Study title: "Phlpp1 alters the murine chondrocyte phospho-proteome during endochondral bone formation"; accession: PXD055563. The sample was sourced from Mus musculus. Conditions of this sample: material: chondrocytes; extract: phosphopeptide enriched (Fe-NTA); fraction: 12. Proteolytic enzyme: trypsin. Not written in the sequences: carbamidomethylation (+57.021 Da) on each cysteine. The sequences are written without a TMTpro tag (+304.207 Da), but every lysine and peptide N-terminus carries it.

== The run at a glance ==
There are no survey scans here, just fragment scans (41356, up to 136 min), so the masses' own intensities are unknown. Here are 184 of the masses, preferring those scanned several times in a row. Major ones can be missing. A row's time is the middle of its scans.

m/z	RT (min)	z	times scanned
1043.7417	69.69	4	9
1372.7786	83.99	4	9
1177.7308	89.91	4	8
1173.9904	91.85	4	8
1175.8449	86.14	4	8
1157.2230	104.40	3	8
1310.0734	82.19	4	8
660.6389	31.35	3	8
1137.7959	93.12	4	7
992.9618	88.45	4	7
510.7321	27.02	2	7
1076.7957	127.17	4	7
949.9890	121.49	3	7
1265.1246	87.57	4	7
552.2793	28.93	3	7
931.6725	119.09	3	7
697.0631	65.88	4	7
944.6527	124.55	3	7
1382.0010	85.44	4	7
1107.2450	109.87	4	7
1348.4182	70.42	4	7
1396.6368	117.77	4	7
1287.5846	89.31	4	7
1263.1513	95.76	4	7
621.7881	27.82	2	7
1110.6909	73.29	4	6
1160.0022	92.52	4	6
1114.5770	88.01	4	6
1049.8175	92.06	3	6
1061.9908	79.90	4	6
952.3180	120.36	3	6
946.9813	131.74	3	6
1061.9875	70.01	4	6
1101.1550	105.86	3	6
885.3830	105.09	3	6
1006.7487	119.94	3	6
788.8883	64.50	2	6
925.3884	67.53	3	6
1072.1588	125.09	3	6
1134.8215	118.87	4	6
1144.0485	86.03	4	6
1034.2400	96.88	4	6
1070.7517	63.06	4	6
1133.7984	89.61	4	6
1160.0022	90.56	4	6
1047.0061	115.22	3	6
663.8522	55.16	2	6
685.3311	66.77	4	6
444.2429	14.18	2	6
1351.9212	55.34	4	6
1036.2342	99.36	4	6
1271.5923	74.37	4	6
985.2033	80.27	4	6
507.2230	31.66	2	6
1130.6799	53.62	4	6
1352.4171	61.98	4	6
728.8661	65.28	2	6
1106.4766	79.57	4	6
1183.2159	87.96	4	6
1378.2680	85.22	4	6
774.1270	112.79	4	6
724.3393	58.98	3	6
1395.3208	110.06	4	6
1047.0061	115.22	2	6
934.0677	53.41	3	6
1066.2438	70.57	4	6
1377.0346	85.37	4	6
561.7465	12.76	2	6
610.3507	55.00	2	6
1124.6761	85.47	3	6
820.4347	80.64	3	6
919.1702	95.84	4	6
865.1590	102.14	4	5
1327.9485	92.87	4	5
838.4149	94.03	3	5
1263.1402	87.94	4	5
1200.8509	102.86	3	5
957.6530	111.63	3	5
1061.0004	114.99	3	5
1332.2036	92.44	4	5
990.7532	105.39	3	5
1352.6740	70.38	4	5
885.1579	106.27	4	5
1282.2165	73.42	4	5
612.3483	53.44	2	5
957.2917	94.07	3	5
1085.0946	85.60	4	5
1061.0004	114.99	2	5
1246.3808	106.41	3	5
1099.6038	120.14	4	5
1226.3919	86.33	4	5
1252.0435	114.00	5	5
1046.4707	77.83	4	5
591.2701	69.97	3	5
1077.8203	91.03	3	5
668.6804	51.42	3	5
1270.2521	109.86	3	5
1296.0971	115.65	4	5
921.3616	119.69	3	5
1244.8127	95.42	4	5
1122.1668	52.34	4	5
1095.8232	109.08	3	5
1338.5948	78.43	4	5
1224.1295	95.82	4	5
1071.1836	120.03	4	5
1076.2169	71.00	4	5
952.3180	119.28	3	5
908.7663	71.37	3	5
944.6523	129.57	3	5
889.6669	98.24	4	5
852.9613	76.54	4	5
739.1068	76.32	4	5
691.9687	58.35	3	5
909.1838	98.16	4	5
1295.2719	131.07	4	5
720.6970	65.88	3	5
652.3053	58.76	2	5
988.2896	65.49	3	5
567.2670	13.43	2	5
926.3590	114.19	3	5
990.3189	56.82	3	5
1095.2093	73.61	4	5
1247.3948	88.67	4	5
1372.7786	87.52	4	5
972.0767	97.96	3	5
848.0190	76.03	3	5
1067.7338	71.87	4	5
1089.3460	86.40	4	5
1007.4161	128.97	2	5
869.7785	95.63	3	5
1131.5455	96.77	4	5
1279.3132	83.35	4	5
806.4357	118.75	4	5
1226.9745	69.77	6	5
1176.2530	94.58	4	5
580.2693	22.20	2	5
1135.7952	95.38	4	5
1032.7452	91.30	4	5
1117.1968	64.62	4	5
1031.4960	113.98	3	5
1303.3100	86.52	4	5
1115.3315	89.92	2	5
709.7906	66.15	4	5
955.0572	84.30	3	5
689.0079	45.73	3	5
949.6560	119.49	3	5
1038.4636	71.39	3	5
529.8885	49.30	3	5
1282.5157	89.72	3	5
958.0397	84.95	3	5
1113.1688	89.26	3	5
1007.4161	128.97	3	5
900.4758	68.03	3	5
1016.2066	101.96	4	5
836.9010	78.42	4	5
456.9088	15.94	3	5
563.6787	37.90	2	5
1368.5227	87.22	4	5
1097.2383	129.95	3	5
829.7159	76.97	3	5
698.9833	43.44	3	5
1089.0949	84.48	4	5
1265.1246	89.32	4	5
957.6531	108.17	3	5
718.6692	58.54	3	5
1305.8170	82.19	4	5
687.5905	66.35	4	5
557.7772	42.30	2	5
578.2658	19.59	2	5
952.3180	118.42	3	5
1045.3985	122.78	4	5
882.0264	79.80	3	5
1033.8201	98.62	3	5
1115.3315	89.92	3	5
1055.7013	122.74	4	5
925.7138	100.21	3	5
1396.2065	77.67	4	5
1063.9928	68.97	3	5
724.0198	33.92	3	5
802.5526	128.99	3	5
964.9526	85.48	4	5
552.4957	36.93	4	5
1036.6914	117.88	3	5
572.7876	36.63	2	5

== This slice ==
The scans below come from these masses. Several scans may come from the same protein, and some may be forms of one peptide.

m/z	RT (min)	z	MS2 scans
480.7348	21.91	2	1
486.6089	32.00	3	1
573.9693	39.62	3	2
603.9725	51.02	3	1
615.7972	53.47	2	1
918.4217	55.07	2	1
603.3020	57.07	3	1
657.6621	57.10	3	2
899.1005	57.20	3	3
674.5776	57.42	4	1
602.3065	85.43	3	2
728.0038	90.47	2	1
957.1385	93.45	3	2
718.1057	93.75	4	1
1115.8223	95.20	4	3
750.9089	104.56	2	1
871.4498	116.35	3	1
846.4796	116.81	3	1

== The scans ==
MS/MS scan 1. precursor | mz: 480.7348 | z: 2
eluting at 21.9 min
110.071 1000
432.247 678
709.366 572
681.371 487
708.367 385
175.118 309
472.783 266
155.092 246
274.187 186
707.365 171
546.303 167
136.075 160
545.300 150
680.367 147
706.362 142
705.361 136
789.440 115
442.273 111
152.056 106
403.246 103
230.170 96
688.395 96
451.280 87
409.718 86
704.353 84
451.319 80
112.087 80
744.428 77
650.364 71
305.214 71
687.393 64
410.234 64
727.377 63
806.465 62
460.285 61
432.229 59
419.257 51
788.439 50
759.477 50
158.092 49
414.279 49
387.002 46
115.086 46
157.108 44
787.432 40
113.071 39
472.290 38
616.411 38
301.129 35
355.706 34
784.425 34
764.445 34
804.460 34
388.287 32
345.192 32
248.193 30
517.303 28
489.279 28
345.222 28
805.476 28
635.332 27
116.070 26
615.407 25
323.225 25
Assigned peaks: none made
Best hit: unassigned

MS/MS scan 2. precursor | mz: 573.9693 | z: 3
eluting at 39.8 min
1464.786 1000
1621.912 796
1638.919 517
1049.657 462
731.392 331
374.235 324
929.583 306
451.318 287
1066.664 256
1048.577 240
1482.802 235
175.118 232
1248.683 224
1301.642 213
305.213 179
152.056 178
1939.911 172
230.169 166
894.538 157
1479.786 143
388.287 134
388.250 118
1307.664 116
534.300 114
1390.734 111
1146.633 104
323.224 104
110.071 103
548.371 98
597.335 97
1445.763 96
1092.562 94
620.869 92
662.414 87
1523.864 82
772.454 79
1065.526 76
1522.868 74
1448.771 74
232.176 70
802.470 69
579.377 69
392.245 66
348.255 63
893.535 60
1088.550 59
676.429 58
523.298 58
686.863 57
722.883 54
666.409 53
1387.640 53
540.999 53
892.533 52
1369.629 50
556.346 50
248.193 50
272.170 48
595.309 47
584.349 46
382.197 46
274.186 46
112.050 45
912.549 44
Assigned peaks:
cleaved tag 305.213
y1 451.318
y3 579.377
y4 666.409
y9 1248.683
Best hit: S[Phospho]PEREASGAK (prob. 85%)
From: NF-kappa-B-activating protein (Nkap, Q9D0F4)

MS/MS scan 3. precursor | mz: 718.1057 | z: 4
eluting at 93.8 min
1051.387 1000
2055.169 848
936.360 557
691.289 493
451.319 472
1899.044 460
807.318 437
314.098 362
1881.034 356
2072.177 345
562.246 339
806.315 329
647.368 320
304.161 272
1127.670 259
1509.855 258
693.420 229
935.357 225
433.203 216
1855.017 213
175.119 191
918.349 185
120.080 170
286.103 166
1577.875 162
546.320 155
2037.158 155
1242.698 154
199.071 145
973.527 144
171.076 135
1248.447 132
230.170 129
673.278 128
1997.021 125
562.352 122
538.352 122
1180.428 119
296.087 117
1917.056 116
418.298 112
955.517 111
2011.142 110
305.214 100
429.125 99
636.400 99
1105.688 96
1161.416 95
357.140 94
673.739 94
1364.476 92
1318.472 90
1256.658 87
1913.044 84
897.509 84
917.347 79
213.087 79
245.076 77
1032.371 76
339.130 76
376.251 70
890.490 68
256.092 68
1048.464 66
Assigned peaks:
imm(F) 120.080
cleaved tag 305.214
b1 418.298
y1 451.319
y2-NH3 562.352
y3 636.400
b4 647.368
y4 693.420
b7 890.490
y6 897.509
b8-H2O 973.527
y9 1256.658
Best hit: IGGDAATTVNNNT[Phospho]PDFGFGGQK (prob. 50%); else IGGDAATT[Phospho]VNNNTPDFGFGGQK (prob. 35%)
From: Far upstream element-binding protein 2 (Khsrp, Q3U0V1)

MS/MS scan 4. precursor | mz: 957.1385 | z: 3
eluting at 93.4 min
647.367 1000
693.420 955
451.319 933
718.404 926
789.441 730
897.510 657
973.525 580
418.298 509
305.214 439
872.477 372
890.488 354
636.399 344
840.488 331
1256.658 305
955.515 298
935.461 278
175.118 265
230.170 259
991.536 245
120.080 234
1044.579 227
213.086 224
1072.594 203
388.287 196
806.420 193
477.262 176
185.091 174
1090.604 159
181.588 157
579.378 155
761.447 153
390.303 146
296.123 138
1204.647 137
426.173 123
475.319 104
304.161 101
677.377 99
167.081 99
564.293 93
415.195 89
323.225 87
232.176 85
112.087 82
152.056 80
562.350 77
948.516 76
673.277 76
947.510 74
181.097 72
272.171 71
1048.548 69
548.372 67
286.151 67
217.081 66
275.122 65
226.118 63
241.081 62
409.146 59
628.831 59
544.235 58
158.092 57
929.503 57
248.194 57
Assigned peaks:
imm(F) 120.080
int. PD-CO 185.091
int. PD 213.086
cleaved tag 305.214
a1 390.303
b1 418.298
y1 451.319
b2 475.319
y2-NH3 562.350
y2 579.378
y9²⁺ 628.831
y3 636.399
b4 647.367
y4 693.420
b5 718.404
a6 761.447
b6 789.441
y5 840.488
b7-H2O 872.477
b7 890.488
y6 897.510
b8-H2O 973.525
b8 991.536
y7 1044.579
b9-H2O 1072.594
b9 1090.604
b10 1204.647
y9 1256.658
Best hit: IGGDAATTVNNNT[Phospho]PDFGFGGQK (prob. 99%)
From: Far upstream element-binding protein 2 (Khsrp, Q3U0V1)

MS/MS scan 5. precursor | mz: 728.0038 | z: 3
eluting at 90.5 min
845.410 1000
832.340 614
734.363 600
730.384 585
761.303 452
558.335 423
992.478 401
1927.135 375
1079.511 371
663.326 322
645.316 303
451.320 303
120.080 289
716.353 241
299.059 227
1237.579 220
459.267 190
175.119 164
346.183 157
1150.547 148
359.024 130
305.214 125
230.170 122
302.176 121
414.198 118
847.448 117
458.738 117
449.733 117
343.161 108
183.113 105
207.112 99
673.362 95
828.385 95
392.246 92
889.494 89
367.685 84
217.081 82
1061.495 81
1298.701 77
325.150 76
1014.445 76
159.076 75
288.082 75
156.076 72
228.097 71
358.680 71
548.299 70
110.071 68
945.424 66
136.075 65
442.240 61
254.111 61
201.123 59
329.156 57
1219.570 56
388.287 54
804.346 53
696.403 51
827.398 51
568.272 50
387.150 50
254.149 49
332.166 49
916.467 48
Assigned peaks:
imm(F) 120.080
int. SA 159.076
y1 175.119
int. LS-H2O 183.113
int. LS 201.123
int. N[Deamidated]GD 288.082
cleaved tag 305.214
y3-NH3 329.156
y3 346.183
int. N[Deamidated]GDV 387.150
b1 392.246
y4-NH3 442.240
y4 459.267
b3-H3PO4 548.299
y5 558.335
b4-H3PO4 663.326
y6 673.362
y7 730.384
b5-H3PO4 734.363
b4 761.303
a5 804.346
y8-H2O 827.398
y8-NH3 828.385
b5 832.340
y8 845.410
b6-H3PO4 847.448
b6 945.424
y9 992.478
b7-H2O 1014.445
y10-H2O 1061.495
y10 1079.511
y11 1150.547
y12-H2O 1219.570
y12 1237.579
Best hit: SSS[Phospho]DALSASFN[Deamidated]GDVLGNR (prob. 90%)
From: Rho GTPase-activating protein 32 (Arhgap32, Q811P8)

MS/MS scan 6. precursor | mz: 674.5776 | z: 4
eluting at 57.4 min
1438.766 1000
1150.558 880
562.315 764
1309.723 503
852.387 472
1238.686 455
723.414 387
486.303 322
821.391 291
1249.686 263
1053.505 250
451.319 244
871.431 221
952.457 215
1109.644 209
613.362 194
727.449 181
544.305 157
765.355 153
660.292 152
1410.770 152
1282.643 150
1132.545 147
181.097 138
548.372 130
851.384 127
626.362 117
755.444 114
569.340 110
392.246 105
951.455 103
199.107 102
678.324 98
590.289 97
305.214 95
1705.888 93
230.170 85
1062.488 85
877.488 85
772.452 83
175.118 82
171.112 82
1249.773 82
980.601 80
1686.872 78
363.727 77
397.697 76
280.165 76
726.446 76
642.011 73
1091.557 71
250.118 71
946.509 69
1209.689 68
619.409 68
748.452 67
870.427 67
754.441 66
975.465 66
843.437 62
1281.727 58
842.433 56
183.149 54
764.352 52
Assigned peaks:
y1 175.118
cleaved tag 305.214
y4 486.303
y5-H3PO4 569.340
y6-H3PO4 626.362
y7-H3PO4 723.414
y7 821.391
y9-H3PO4 975.465
b3 980.601
y10-H3PO4 1062.488
b4 1109.644
b5 1238.686
a6 1281.727
b6 1309.723
a7 1410.770
b7 1438.766
b10-H3PO4 1705.888
Best hit: KENEEAEPST[Phospho]APGT[Phospho]PTLR (prob. 80%); else KENEEAEPS[Phospho]TAPGT[Phospho]PTLR (prob. 15%)
From: ATP-binding cassette sub-family C member 4 (Abcc4, E9Q236)

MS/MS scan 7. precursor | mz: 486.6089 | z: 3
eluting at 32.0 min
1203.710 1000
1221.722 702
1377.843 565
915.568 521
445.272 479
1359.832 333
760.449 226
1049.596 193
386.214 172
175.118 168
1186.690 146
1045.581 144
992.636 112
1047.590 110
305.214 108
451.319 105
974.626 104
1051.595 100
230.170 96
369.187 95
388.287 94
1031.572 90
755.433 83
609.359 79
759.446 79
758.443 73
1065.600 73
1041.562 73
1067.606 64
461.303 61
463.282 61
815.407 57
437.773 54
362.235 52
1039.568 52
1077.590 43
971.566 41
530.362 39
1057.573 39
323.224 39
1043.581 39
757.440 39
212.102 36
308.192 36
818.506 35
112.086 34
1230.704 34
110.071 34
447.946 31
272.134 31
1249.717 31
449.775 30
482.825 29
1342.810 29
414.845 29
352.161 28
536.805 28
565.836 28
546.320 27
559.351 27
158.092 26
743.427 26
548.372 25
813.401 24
Assigned peaks:
imm(R-NH3) 112.086
y1-NH3 158.092
y1 175.118
y2-NH3 272.134
cleaved tag 305.214
b1 362.235
y3-NH3 369.187
y3 386.214
b2-H3PO4 445.272
y5-NH3²⁺ 449.775
b4²⁺ 536.805
y5 915.568
b4-H3PO4 974.626
Best hit: GT[Phospho]PKPNR (prob. 99%)
From: Spastin (Spast, Q9QYY8)

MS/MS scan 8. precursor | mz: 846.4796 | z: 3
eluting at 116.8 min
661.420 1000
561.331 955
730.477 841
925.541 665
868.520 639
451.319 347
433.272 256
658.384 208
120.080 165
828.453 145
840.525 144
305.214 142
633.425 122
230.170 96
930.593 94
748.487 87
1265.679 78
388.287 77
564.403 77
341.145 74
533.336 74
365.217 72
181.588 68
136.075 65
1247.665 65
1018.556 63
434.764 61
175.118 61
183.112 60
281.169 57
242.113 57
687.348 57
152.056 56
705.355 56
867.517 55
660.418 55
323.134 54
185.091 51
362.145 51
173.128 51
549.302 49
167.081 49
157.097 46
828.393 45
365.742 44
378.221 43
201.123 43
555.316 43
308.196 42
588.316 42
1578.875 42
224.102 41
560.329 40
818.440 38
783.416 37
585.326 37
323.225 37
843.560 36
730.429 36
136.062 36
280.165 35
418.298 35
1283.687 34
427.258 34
Assigned peaks:
int. PS-CO 157.097
int. PS-H2O 167.081
int. SL-CO 173.128
int. SL-H2O 183.112
int. PS 185.091
int. SL 201.123
int. GPS-H2O 224.102
int. GPS 242.113
cleaved tag 305.214
int. PPL 308.196
int. PPLG 365.217
y4-H3PO4²⁺ 365.742
b1 433.272
y1 451.319
a2 533.336
int. PPLGPS 549.302
b2 561.331
y2 564.403
int. PSSSLL 585.326
y3-H3PO4 633.425
b3 658.384
y4-H3PO4 730.477
y4 828.453
a5 840.525
y5-H3PO4 843.560
b5 868.520
b6 925.541
y6-H3PO4 930.593
b10-H2O 1265.679
b10 1283.687
b13-H2O 1578.875
Best hit: QQPPLGPSSSLLSLPS[Phospho]LK (prob. 99%)
From: TBC1 domain family member 10B (Tbc1d10b, Q8BHL3)

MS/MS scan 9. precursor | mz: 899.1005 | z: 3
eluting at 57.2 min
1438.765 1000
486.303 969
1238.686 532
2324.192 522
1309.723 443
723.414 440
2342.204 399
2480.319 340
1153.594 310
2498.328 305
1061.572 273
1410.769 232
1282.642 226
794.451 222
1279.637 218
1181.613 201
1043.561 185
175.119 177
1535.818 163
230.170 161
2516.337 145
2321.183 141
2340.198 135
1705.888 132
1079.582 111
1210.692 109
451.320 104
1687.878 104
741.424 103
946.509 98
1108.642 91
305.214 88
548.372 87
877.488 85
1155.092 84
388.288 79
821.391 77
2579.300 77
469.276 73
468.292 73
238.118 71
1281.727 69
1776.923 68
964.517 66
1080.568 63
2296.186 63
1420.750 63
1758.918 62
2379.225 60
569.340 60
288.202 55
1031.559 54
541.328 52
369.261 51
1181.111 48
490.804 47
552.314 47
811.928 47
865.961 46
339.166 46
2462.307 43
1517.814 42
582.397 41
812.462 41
Assigned peaks:
y1 175.119
y2 288.202
cleaved tag 305.214
b1²⁺ 369.261
y4-H2O 468.292
y4-NH3 469.276
y4 486.303
b3²⁺ 490.804
y5-H3PO4 569.340
y7-H3PO4 723.414
y8-H3PO4 794.451
b9²⁺ 811.928
y7 821.391
a5 1210.692
b5 1238.686
a6 1281.727
b6 1309.723
a7 1410.769
b7-H2O 1420.750
b7 1438.765
b8-H2O 1517.814
b8 1535.818
b10-H3PO4 1705.888
b11-H3PO4 1776.923
Best hit: KENEEAEPST[Phospho]APGT[Phospho]PTLR (prob. 85%); else KENEEAEPS[Phospho]TAPGT[Phospho]PTLR (prob. 10%)
From: ATP-binding cassette sub-family C member 4 (Abcc4, E9Q236)

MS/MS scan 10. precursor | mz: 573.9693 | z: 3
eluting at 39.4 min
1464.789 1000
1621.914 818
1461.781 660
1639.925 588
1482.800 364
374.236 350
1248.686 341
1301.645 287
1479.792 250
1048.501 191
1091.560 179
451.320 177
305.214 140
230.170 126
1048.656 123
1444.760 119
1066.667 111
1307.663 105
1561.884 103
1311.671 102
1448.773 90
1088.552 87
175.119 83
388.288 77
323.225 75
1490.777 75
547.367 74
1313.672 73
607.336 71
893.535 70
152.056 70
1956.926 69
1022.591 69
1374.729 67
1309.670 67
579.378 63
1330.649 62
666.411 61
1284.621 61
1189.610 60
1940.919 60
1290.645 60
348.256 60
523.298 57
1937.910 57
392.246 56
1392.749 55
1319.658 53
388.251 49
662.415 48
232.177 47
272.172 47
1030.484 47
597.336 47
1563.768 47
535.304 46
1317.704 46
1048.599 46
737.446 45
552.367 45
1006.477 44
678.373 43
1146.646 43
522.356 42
The same precursor as scan 2 and at about the same time. Recurring here: that scan's y1, y3, y4 and y9.
Assigned peaks:
cleaved tag 305.214
y1 451.320
y2 522.356
y3 579.378
y4 666.411
y5 737.446
y7 1022.591
y9 1248.686
Best hit: S[Phospho]PEREASGAK (prob. 90%)
From: NF-kappa-B-activating protein (Nkap, Q9D0F4)

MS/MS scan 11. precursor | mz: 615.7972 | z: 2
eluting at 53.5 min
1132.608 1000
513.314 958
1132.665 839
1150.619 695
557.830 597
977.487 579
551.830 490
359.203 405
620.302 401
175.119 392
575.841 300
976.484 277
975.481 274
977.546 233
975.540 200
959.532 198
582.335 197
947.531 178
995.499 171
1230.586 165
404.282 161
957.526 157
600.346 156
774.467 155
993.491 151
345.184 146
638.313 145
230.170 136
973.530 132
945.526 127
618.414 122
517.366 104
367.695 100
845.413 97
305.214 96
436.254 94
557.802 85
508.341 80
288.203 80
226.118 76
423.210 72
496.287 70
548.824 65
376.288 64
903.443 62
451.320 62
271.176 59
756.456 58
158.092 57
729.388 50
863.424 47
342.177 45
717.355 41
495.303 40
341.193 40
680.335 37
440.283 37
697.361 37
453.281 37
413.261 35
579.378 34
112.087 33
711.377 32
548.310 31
Assigned peaks:
imm(R-NH3) 112.087
y1-NH3 158.092
y1 175.119
y2-NH3 271.176
y2 288.203
cleaved tag 305.214
b1 436.254
y4-H2O 495.303
y4-NH3 496.287
y4 513.314
y5-H3PO4 582.335
b3-H3PO4 620.302
y6-H3PO4 697.361
b4-H3PO4 717.355
b5-H3PO4 845.413
prec 1230.586
Best hit: MDS[Phospho]PQIR (prob. 98%)
From: SLIT-ROBO Rho GTPase-activating protein 2 (Srgap2, Q91Z67)

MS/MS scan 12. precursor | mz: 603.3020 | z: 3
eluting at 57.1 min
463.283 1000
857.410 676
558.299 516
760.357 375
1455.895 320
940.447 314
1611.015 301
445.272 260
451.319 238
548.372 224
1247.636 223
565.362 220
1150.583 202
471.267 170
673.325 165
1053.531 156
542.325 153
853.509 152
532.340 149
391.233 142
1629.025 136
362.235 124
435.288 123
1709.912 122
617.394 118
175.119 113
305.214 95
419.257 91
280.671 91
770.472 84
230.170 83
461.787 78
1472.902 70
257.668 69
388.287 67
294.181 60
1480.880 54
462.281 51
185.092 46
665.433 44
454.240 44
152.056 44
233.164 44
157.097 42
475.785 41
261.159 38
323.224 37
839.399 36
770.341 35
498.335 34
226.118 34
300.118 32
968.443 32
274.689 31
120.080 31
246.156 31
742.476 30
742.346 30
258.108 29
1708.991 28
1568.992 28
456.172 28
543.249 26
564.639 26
Assigned peaks:
int. PS-CO 157.097
y1 175.119
int. PS 185.092
int. PQ 226.118
y2 246.156
int. PSD 300.118
cleaved tag 305.214
b1 362.235
a2 435.288
b2-H2O 445.272
y4-NH3 454.240
b2 463.283
y4 471.267
a3 532.340
b3-H2O 542.325
y5 558.299
y6 673.325
y7-H2O 742.346
a5 742.476
y7 760.357
b5 770.472
y8-H2O 839.399
b6-H3PO4 853.509
y8 857.410
y9-H3PO4 940.447
y10-H3PO4 1053.531
y11-H3PO4 1150.583
y12-H3PO4 1247.636
Best hit: GTPPLT[Phospho]PSDSPQAR (prob. 99%)
From: Zinc finger CCHC domain-containing protein 8 (Zcchc8, Q9CYA6)

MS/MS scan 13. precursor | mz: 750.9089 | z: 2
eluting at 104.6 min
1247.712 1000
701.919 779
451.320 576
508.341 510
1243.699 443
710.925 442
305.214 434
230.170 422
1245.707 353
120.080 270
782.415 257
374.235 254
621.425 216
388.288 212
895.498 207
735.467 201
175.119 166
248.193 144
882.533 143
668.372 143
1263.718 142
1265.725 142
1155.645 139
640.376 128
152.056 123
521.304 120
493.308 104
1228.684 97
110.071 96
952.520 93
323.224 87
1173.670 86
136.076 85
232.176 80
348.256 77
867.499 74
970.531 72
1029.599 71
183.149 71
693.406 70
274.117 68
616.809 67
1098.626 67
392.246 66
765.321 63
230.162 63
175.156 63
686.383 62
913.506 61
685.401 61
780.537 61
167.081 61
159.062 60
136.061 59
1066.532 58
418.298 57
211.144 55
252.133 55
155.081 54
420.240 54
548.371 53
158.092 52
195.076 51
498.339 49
Assigned peaks:
imm(F) 120.080
cleaved tag 305.214
y1 451.320
y2 508.341
b2-H3PO4 521.304
y3 621.425
b3-H3PO4 668.372
prec-H3PO4²⁺ 701.919
y4 735.467
b4-H3PO4 782.415
y5 882.533
b5-H3PO4 895.498
b6-H3PO4 952.520
y6 1029.599
Best hit: S[Phospho]FFNLGK (prob. 99%)
From: Rho GTPase-activating protein 32 (Arhgap32, Q811P8)

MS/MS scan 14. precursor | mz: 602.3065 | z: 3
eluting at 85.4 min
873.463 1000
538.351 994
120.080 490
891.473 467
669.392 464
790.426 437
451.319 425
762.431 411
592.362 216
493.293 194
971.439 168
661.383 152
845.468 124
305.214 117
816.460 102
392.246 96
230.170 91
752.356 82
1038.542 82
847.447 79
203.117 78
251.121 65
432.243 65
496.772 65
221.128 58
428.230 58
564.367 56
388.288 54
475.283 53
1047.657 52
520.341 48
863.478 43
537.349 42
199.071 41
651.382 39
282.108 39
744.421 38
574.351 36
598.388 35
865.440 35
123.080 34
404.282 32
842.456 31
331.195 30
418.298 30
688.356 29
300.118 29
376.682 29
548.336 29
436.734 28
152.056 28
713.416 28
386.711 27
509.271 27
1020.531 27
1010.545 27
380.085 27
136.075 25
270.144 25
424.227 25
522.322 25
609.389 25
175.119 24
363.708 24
Assigned peaks:
imm(F) 120.080
cleaved tag 305.214
b1 392.246
y1 451.319
b2-H2O 475.283
b2 493.293
y2-H2O 520.341
y2 538.351
a3 564.367
b3-H2O 574.351
b3 592.362
y3-H2O 651.382
b4-H3PO4 661.383
y3 669.392
b5-H3PO4 790.426
y4 816.460
b6-H3PO4 891.473
b6-H2O 971.439
b7-H3PO4 1038.542
Best hit: STVS[Phospho]ETFMSK (prob. 99%)
From: SLIT-ROBO Rho GTPase-activating protein 2 (Srgap2, Q91Z67)

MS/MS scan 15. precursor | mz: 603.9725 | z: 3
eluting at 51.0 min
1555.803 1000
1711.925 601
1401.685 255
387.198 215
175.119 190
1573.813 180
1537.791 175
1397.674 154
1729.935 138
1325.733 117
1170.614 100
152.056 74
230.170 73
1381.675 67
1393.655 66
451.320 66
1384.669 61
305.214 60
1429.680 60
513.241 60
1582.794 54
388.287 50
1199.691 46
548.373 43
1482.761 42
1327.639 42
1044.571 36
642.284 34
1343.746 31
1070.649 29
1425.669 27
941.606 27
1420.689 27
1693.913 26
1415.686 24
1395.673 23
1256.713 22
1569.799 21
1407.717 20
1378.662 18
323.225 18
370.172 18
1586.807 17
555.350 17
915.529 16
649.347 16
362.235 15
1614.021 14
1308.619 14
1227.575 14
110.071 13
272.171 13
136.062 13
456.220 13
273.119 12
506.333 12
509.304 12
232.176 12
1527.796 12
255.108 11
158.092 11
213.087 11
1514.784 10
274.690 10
Assigned peaks:
y1-NH3 158.092
y1 175.119
y2-NH3 273.119
cleaved tag 305.214
b1 362.235
y3-NH3 370.172
y3 387.198
y4-H3PO4 456.220
b2 509.304
y5-H3PO4 513.241
y6-H3PO4 642.284
b3 941.606
b4 1070.649
b5 1199.691
b6 1256.713
b7-H3PO4 1325.733
Best hit: GFKEEGS[Phospho]PDR (prob. 99%)
From: Golgin subfamily A member 3 (Golga3, P55937)

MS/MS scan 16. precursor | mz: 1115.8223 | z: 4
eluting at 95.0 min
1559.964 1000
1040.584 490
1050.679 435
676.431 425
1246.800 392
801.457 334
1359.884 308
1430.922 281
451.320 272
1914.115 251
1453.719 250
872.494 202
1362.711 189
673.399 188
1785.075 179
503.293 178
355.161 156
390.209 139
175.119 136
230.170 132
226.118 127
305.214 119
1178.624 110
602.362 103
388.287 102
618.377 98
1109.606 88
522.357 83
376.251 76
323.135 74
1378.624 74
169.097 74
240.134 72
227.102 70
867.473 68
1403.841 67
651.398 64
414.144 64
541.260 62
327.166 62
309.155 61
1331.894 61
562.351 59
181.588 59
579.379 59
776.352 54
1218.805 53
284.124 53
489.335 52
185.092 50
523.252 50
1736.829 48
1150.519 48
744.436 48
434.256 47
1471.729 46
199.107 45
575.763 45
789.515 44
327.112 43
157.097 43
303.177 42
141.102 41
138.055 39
Assigned peaks:
int. PA-CO 141.102
int. PS-CO 157.097
int. PA 169.097
y1 175.119
int. PS 185.092
int. EP-CO 199.107
int. PQ 226.118
int. EP 227.102
int. PAA 240.134
int. GPE 284.124
y2 303.177
cleaved tag 305.214
int. PAAS 327.166
int. EPQ 355.161
b1 376.251
y3 390.209
b2 489.335
y4 503.293
int. PQEPA 523.252
int. PAASVD 541.260
int. EK 562.351
y5 602.362
b3 618.377
y6 673.399
y7 744.436
y15²⁺ 776.352
y8 801.457
y9 872.494
y11 1040.584
b4 1050.679
y12-H3PO4 1109.606
a6 1218.805
b6 1246.800
a7 1331.894
b7 1359.884
b8 1430.922
y15-H3PO4 1453.719
b9 1559.964
y18-H3PO4 1736.829
b11 1785.075
b12 1914.115
Best hit: ALEKPVLAEPQEPAASVDTAGPEPSCS[Phospho]PAAGAAVLSQR (prob. 95%)
From: Zinc finger CCHC domain-containing protein 8 (Zcchc8, Q9CYA6)

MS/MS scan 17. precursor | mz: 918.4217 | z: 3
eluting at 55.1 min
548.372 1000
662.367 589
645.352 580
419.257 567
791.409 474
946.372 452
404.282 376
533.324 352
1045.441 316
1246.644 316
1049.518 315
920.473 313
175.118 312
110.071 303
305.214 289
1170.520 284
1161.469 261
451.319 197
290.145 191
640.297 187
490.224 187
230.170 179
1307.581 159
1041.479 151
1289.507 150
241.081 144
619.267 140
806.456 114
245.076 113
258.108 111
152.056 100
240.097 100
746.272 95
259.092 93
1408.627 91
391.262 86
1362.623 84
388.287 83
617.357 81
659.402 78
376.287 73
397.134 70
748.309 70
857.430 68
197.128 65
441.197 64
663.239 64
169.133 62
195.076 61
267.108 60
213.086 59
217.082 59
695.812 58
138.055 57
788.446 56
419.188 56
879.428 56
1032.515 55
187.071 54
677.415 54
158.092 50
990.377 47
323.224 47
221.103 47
Assigned peaks:
imm(H) 110.071
cleaved tag 305.214
a1 391.262
b1 419.257
int. PVED 441.197
y1 451.319
y2 548.372
a3 617.357
b3 645.352
y3-H2O 659.402
y3 677.415
y4-H2O 788.446
y4 806.456
b5 857.430
y6-H2O 1032.515
b7-H3PO4 1041.479
y15-H2O²⁺ 1045.441
b8-H3PO4 1170.520
y8 1246.644
b9-H3PO4 1307.581
b10-H3PO4 1408.627
Best hit: NPEPDS[Phospho]DEHTPVEDEEPK via the M+1 peak (prob. 98%)
From: NF-kappa-B-activating protein (Nkap, Q9D0F4)

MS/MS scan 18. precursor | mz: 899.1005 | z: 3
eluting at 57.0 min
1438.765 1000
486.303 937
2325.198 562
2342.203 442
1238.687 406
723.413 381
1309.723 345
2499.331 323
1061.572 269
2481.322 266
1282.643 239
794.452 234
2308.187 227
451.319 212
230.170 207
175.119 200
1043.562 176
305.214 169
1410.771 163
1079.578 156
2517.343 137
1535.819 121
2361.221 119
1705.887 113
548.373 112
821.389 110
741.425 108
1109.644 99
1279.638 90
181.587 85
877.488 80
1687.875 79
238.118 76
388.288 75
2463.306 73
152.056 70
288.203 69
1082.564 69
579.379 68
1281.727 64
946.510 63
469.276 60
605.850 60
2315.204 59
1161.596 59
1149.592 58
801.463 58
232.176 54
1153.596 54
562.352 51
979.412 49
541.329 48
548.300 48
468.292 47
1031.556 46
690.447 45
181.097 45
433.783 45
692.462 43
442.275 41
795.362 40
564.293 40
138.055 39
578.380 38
The same precursor as scan 9 and at about the same time. A modification may sit on another residue here, which would move the fragments between the two sites. The peaks in common include scan 9's b5, b6, b7, b8, y1, y2, y4 and y7.
Assigned peaks:
y1 175.119
y2 288.203
cleaved tag 305.214
b2²⁺ 433.783
y4-H2O 468.292
y4-NH3 469.276
y4 486.303
y7-H3PO4 723.413
y8-H3PO4 794.452
y7 821.389
b4 1109.644
b5 1238.687
a6 1281.727
b6 1309.723
a7 1410.771
b7 1438.765
b8 1535.819
b10-H3PO4 1705.887
Best hit: KENEEAEPS[Phospho]TAPGT[Phospho]PTLR (prob. 55%); else KENEEAEPST[Phospho]APGT[Phospho]PTLR (prob. 45%)
From: ATP-binding cassette sub-family C member 4 (Abcc4, E9Q236)

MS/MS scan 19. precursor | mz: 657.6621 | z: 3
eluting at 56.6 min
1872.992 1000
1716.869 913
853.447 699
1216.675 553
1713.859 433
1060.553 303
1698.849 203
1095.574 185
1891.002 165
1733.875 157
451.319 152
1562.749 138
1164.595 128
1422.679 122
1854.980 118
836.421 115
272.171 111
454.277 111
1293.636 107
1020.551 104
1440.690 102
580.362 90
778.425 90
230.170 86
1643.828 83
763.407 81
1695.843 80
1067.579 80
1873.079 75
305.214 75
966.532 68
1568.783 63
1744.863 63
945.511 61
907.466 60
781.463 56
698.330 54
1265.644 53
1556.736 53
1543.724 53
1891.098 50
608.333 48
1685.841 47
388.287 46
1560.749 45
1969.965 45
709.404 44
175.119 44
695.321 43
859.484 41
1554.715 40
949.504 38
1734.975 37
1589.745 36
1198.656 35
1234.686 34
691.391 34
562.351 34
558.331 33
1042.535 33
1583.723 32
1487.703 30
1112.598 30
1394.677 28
Assigned peaks:
cleaved tag 305.214
y1 451.319
b3-NH3 558.331
y2-H2O 562.351
y2 580.362
y3-H2O 691.391
y3 709.404
y4-H3PO4 778.425
b5-NH3 836.421
b5 853.447
y5-H3PO4 907.466
b6-NH3 949.504
b6 966.532
y6-H3PO4 1020.551
a7 1067.579
b7 1095.574
b8-H3PO4 1164.595
b9-H3PO4 1293.636
b10-H3PO4 1422.679
Best hit: RGGYDLES[Phospho]EEK (prob. 99%)
From: Proheparin-binding EGF-like growth factor (Hbegf, Q06186)

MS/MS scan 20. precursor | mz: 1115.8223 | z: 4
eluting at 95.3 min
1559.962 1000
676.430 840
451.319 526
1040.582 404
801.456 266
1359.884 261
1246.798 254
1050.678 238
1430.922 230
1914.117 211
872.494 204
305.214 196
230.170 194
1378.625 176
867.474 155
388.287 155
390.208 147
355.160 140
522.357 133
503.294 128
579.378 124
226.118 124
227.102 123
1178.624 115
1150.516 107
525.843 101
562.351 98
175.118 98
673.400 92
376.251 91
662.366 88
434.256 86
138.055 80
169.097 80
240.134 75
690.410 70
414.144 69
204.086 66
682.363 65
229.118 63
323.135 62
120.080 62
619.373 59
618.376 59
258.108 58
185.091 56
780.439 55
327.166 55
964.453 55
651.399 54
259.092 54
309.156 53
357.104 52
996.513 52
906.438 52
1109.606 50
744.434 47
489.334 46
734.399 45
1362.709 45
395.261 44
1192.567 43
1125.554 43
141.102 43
The same precursor as scan 16 and at about the same time. Recurring here: scan 16's y1, y3, y4, y6, y7, y8, y9 and y11.
Assigned peaks:
int. PA-CO 141.102
int. PA 169.097
y1 175.118
int. PS 185.091
int. PQ 226.118
int. EP 227.102
int. PAA 240.134
int. QE 258.108
cleaved tag 305.214
int. PAAS 327.166
int. EPQ 355.160
b1 376.251
y3 390.208
b2 489.334
y4 503.294
b4²⁺ 525.843
int. EK 562.351
b3 618.376
y6 673.400
y7 744.434
y8 801.456
y9 872.494
y11 1040.582
b4 1050.678
y12-H3PO4 1109.606
b6 1246.798
b7 1359.884
b8 1430.922
b9 1559.962
b12 1914.117
Best hit: ALEKPVLAEPQEPAASVDTAGPEPSCS[Phospho]PAAGAAVLSQR (prob. 85%)
From: Zinc finger CCHC domain-containing protein 8 (Zcchc8, Q9CYA6)

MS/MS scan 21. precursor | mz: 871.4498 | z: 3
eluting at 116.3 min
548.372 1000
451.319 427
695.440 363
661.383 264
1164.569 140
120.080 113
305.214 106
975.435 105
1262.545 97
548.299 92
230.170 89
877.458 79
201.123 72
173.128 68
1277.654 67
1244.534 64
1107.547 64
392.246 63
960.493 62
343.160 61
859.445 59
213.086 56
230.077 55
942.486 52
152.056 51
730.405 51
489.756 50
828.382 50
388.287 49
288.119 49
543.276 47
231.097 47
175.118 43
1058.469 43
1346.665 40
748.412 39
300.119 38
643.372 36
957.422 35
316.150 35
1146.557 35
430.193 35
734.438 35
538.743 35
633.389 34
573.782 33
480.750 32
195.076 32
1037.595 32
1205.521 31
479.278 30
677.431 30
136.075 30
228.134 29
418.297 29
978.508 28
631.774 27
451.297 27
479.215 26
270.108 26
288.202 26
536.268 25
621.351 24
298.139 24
Assigned peaks:
imm(F) 120.080
int. IS-CO 173.128
int. IS 201.123
int. ET-H2O 213.086
int. NI 228.134
int. DN 230.077
int. ET 231.097
int. TEG-H2O 270.108
int. TEG 288.119
int. SLD-H2O 298.139
cleaved tag 305.214
int. SLD 316.150
int. LDN 343.160
b1 392.246
int. SLDN 430.193
y1 451.319
b2 479.278
b3-H3PO4 548.299
y2 548.372
b4-H3PO4 661.383
y3-H2O 677.431
y3 695.440
b5-H3PO4 748.412
b5-H2O 828.382
b6-H3PO4 877.458
b6-H2O 957.422
b6 975.435
b7-H3PO4 978.508
y6 1037.595
b7-H2O 1058.469
b8-H3PO4 1107.547
b9-H3PO4 1164.569
b8 1205.521
b9-H2O 1244.534
b9 1262.545
b10-H3PO4 1277.654
Best hit: SSS[Phospho]ISETEGLSLDNIFPK (prob. 95%)
From: Beta-gamma crystallin domain containing 3 (Crybg3, A0A338P6N4)

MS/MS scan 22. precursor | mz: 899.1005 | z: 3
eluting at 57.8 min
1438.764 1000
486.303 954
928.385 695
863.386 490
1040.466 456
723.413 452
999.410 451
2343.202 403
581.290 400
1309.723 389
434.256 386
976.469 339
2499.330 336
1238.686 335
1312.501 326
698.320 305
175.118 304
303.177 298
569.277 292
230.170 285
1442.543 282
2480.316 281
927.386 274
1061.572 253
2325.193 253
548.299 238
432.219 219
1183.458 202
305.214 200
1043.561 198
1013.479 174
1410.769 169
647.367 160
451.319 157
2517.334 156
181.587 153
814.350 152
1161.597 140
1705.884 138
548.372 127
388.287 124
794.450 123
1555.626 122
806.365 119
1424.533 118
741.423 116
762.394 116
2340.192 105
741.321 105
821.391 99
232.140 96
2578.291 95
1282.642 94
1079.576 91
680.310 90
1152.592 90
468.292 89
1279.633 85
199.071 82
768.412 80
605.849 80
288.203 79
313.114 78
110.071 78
Same precursor as scan 9. A modification may sit on another residue here, which would move the fragments between the two sites. The peaks in common include scan 9's b5, b6, b7, y1, y2, y4 and y7.
Assigned peaks:
y1 175.118
y2 288.203
cleaved tag 305.214
y4-H2O 468.292
y4 486.303
y7-H3PO4 723.413
b8²⁺ 768.412
y8-H3PO4 794.450
y7 821.391
b5 1238.686
b6 1309.723
a7 1410.769
b7 1438.764
b10-H3PO4 1705.884
Best hit: KENEEAEPS[Phospho]TAPGT[Phospho]PTLR (prob. 60%); else KENEEAEPST[Phospho]APGT[Phospho]PTLR (prob. 35%)
From: ATP-binding cassette sub-family C member 4 (Abcc4, E9Q236)

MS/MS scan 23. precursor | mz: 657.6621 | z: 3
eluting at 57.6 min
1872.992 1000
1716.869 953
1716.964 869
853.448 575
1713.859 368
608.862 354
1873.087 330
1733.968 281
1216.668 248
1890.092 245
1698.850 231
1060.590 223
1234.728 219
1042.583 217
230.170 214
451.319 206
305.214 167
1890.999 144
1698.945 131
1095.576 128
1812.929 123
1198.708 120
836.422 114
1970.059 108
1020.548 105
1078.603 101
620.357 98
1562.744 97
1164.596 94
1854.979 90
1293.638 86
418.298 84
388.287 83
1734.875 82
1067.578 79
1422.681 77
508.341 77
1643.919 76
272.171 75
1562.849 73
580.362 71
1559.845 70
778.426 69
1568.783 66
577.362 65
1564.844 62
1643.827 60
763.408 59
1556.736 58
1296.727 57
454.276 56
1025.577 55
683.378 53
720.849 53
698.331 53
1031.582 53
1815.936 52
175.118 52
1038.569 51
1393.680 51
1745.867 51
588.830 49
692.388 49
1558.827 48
The same precursor as scan 19. The peaks in common include that scan's b5, b7, y1 and y2.
Assigned peaks:
cleaved tag 305.214
y1 451.319
y2 580.362
y3-NH3 692.388
y4-H3PO4 778.426
b5-NH3 836.422
b5 853.448
y6-H3PO4 1020.548
a7 1067.578
b7 1095.576
b8-H3PO4 1164.596
b9-H3PO4 1293.638
b10-H3PO4 1422.681
Best hit: RGGYDLES[Phospho]EEK (prob. 99%)
From: Proheparin-binding EGF-like growth factor (Hbegf, Q06186)

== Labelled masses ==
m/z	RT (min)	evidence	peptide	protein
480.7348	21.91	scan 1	not assigned	-
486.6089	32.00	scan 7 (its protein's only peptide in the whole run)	GT[Phospho]PKPNR	Spast (rests on one peptide)
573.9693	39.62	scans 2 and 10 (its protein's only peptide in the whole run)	S[Phospho]PEREASGAK	Nkap (rests on one peptide)
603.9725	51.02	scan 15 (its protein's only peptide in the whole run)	GFKEEGS[Phospho]PDR	Golga3 (rests on one peptide)
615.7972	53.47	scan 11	MDS[Phospho]PQIR	Srgap2
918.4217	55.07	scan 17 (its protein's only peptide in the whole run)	NPEPDS[Phospho]DEHTPVEDEEPK via the M+1 peak	Nkap (rests on one peptide)
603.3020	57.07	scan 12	GTPPLT[Phospho]PSDSPQAR	Zcchc8
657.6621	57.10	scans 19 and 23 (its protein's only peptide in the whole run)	RGGYDLES[Phospho]EEK	Hbegf (rests on one peptide)
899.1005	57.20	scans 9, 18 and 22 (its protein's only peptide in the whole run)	KENEEAEPST[Phospho]APGT[Phospho]PTLR (site uncertain)	Abcc4 (rests on one peptide)
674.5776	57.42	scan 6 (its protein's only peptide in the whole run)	KENEEAEPST[Phospho]APGT[Phospho]PTLR (site uncertain)	Abcc4 (rests on one peptide)
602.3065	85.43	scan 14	STVS[Phospho]ETFMSK	Srgap2
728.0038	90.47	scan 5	SSS[Phospho]DALSASFN[Deamidated]GDVLGNR	Arhgap32
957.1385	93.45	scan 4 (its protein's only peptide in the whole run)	IGGDAATTVNNNT[Phospho]PDFGFGGQK	Khsrp (rests on one peptide)
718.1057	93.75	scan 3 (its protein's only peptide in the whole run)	IGGDAATTVNNNT[Phospho]PDFGFGGQK (site uncertain)	Khsrp (rests on one peptide)
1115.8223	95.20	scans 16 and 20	ALEKPVLAEPQEPAASVDTAGPEPSCS[Phospho]PAAGAAVLSQR	Zcchc8
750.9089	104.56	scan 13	S[Phospho]FFNLGK	Arhgap32
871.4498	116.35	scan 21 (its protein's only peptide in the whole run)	SSS[Phospho]ISETEGLSLDNIFPK	Crybg3 (rests on one peptide)
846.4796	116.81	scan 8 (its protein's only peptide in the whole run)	QQPPLGPSSSLLSLPS[Phospho]LK	Tbc1d10b (rests on one peptide)

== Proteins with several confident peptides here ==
- Scans 2, 10 and 17: 2 peptides of NF-kappa-B-activating protein (Nkap, Q9D0F4). These scans cover residues 9-18 and 150-167 of its 415 residues.
- Scans 5 and 13: 2 peptides of Rho GTPase-activating protein 32 (Arhgap32, Q811P8). These scans cover residues 662-668 and 730-747 of its 2089 residues.
- Scans 11 and 14: 2 peptides of SLIT-ROBO Rho GTPase-activating protein 2 (Srgap2, Q91Z67). These scans cover residues 424-433 and 914-920 of its 1071 residues.
- Scans 12, 16 and 20: 2 peptides of Zinc finger CCHC domain-containing protein 8 (Zcchc8, Q9CYA6). These scans cover residues 494-507 and 575-612 of its 709 residues.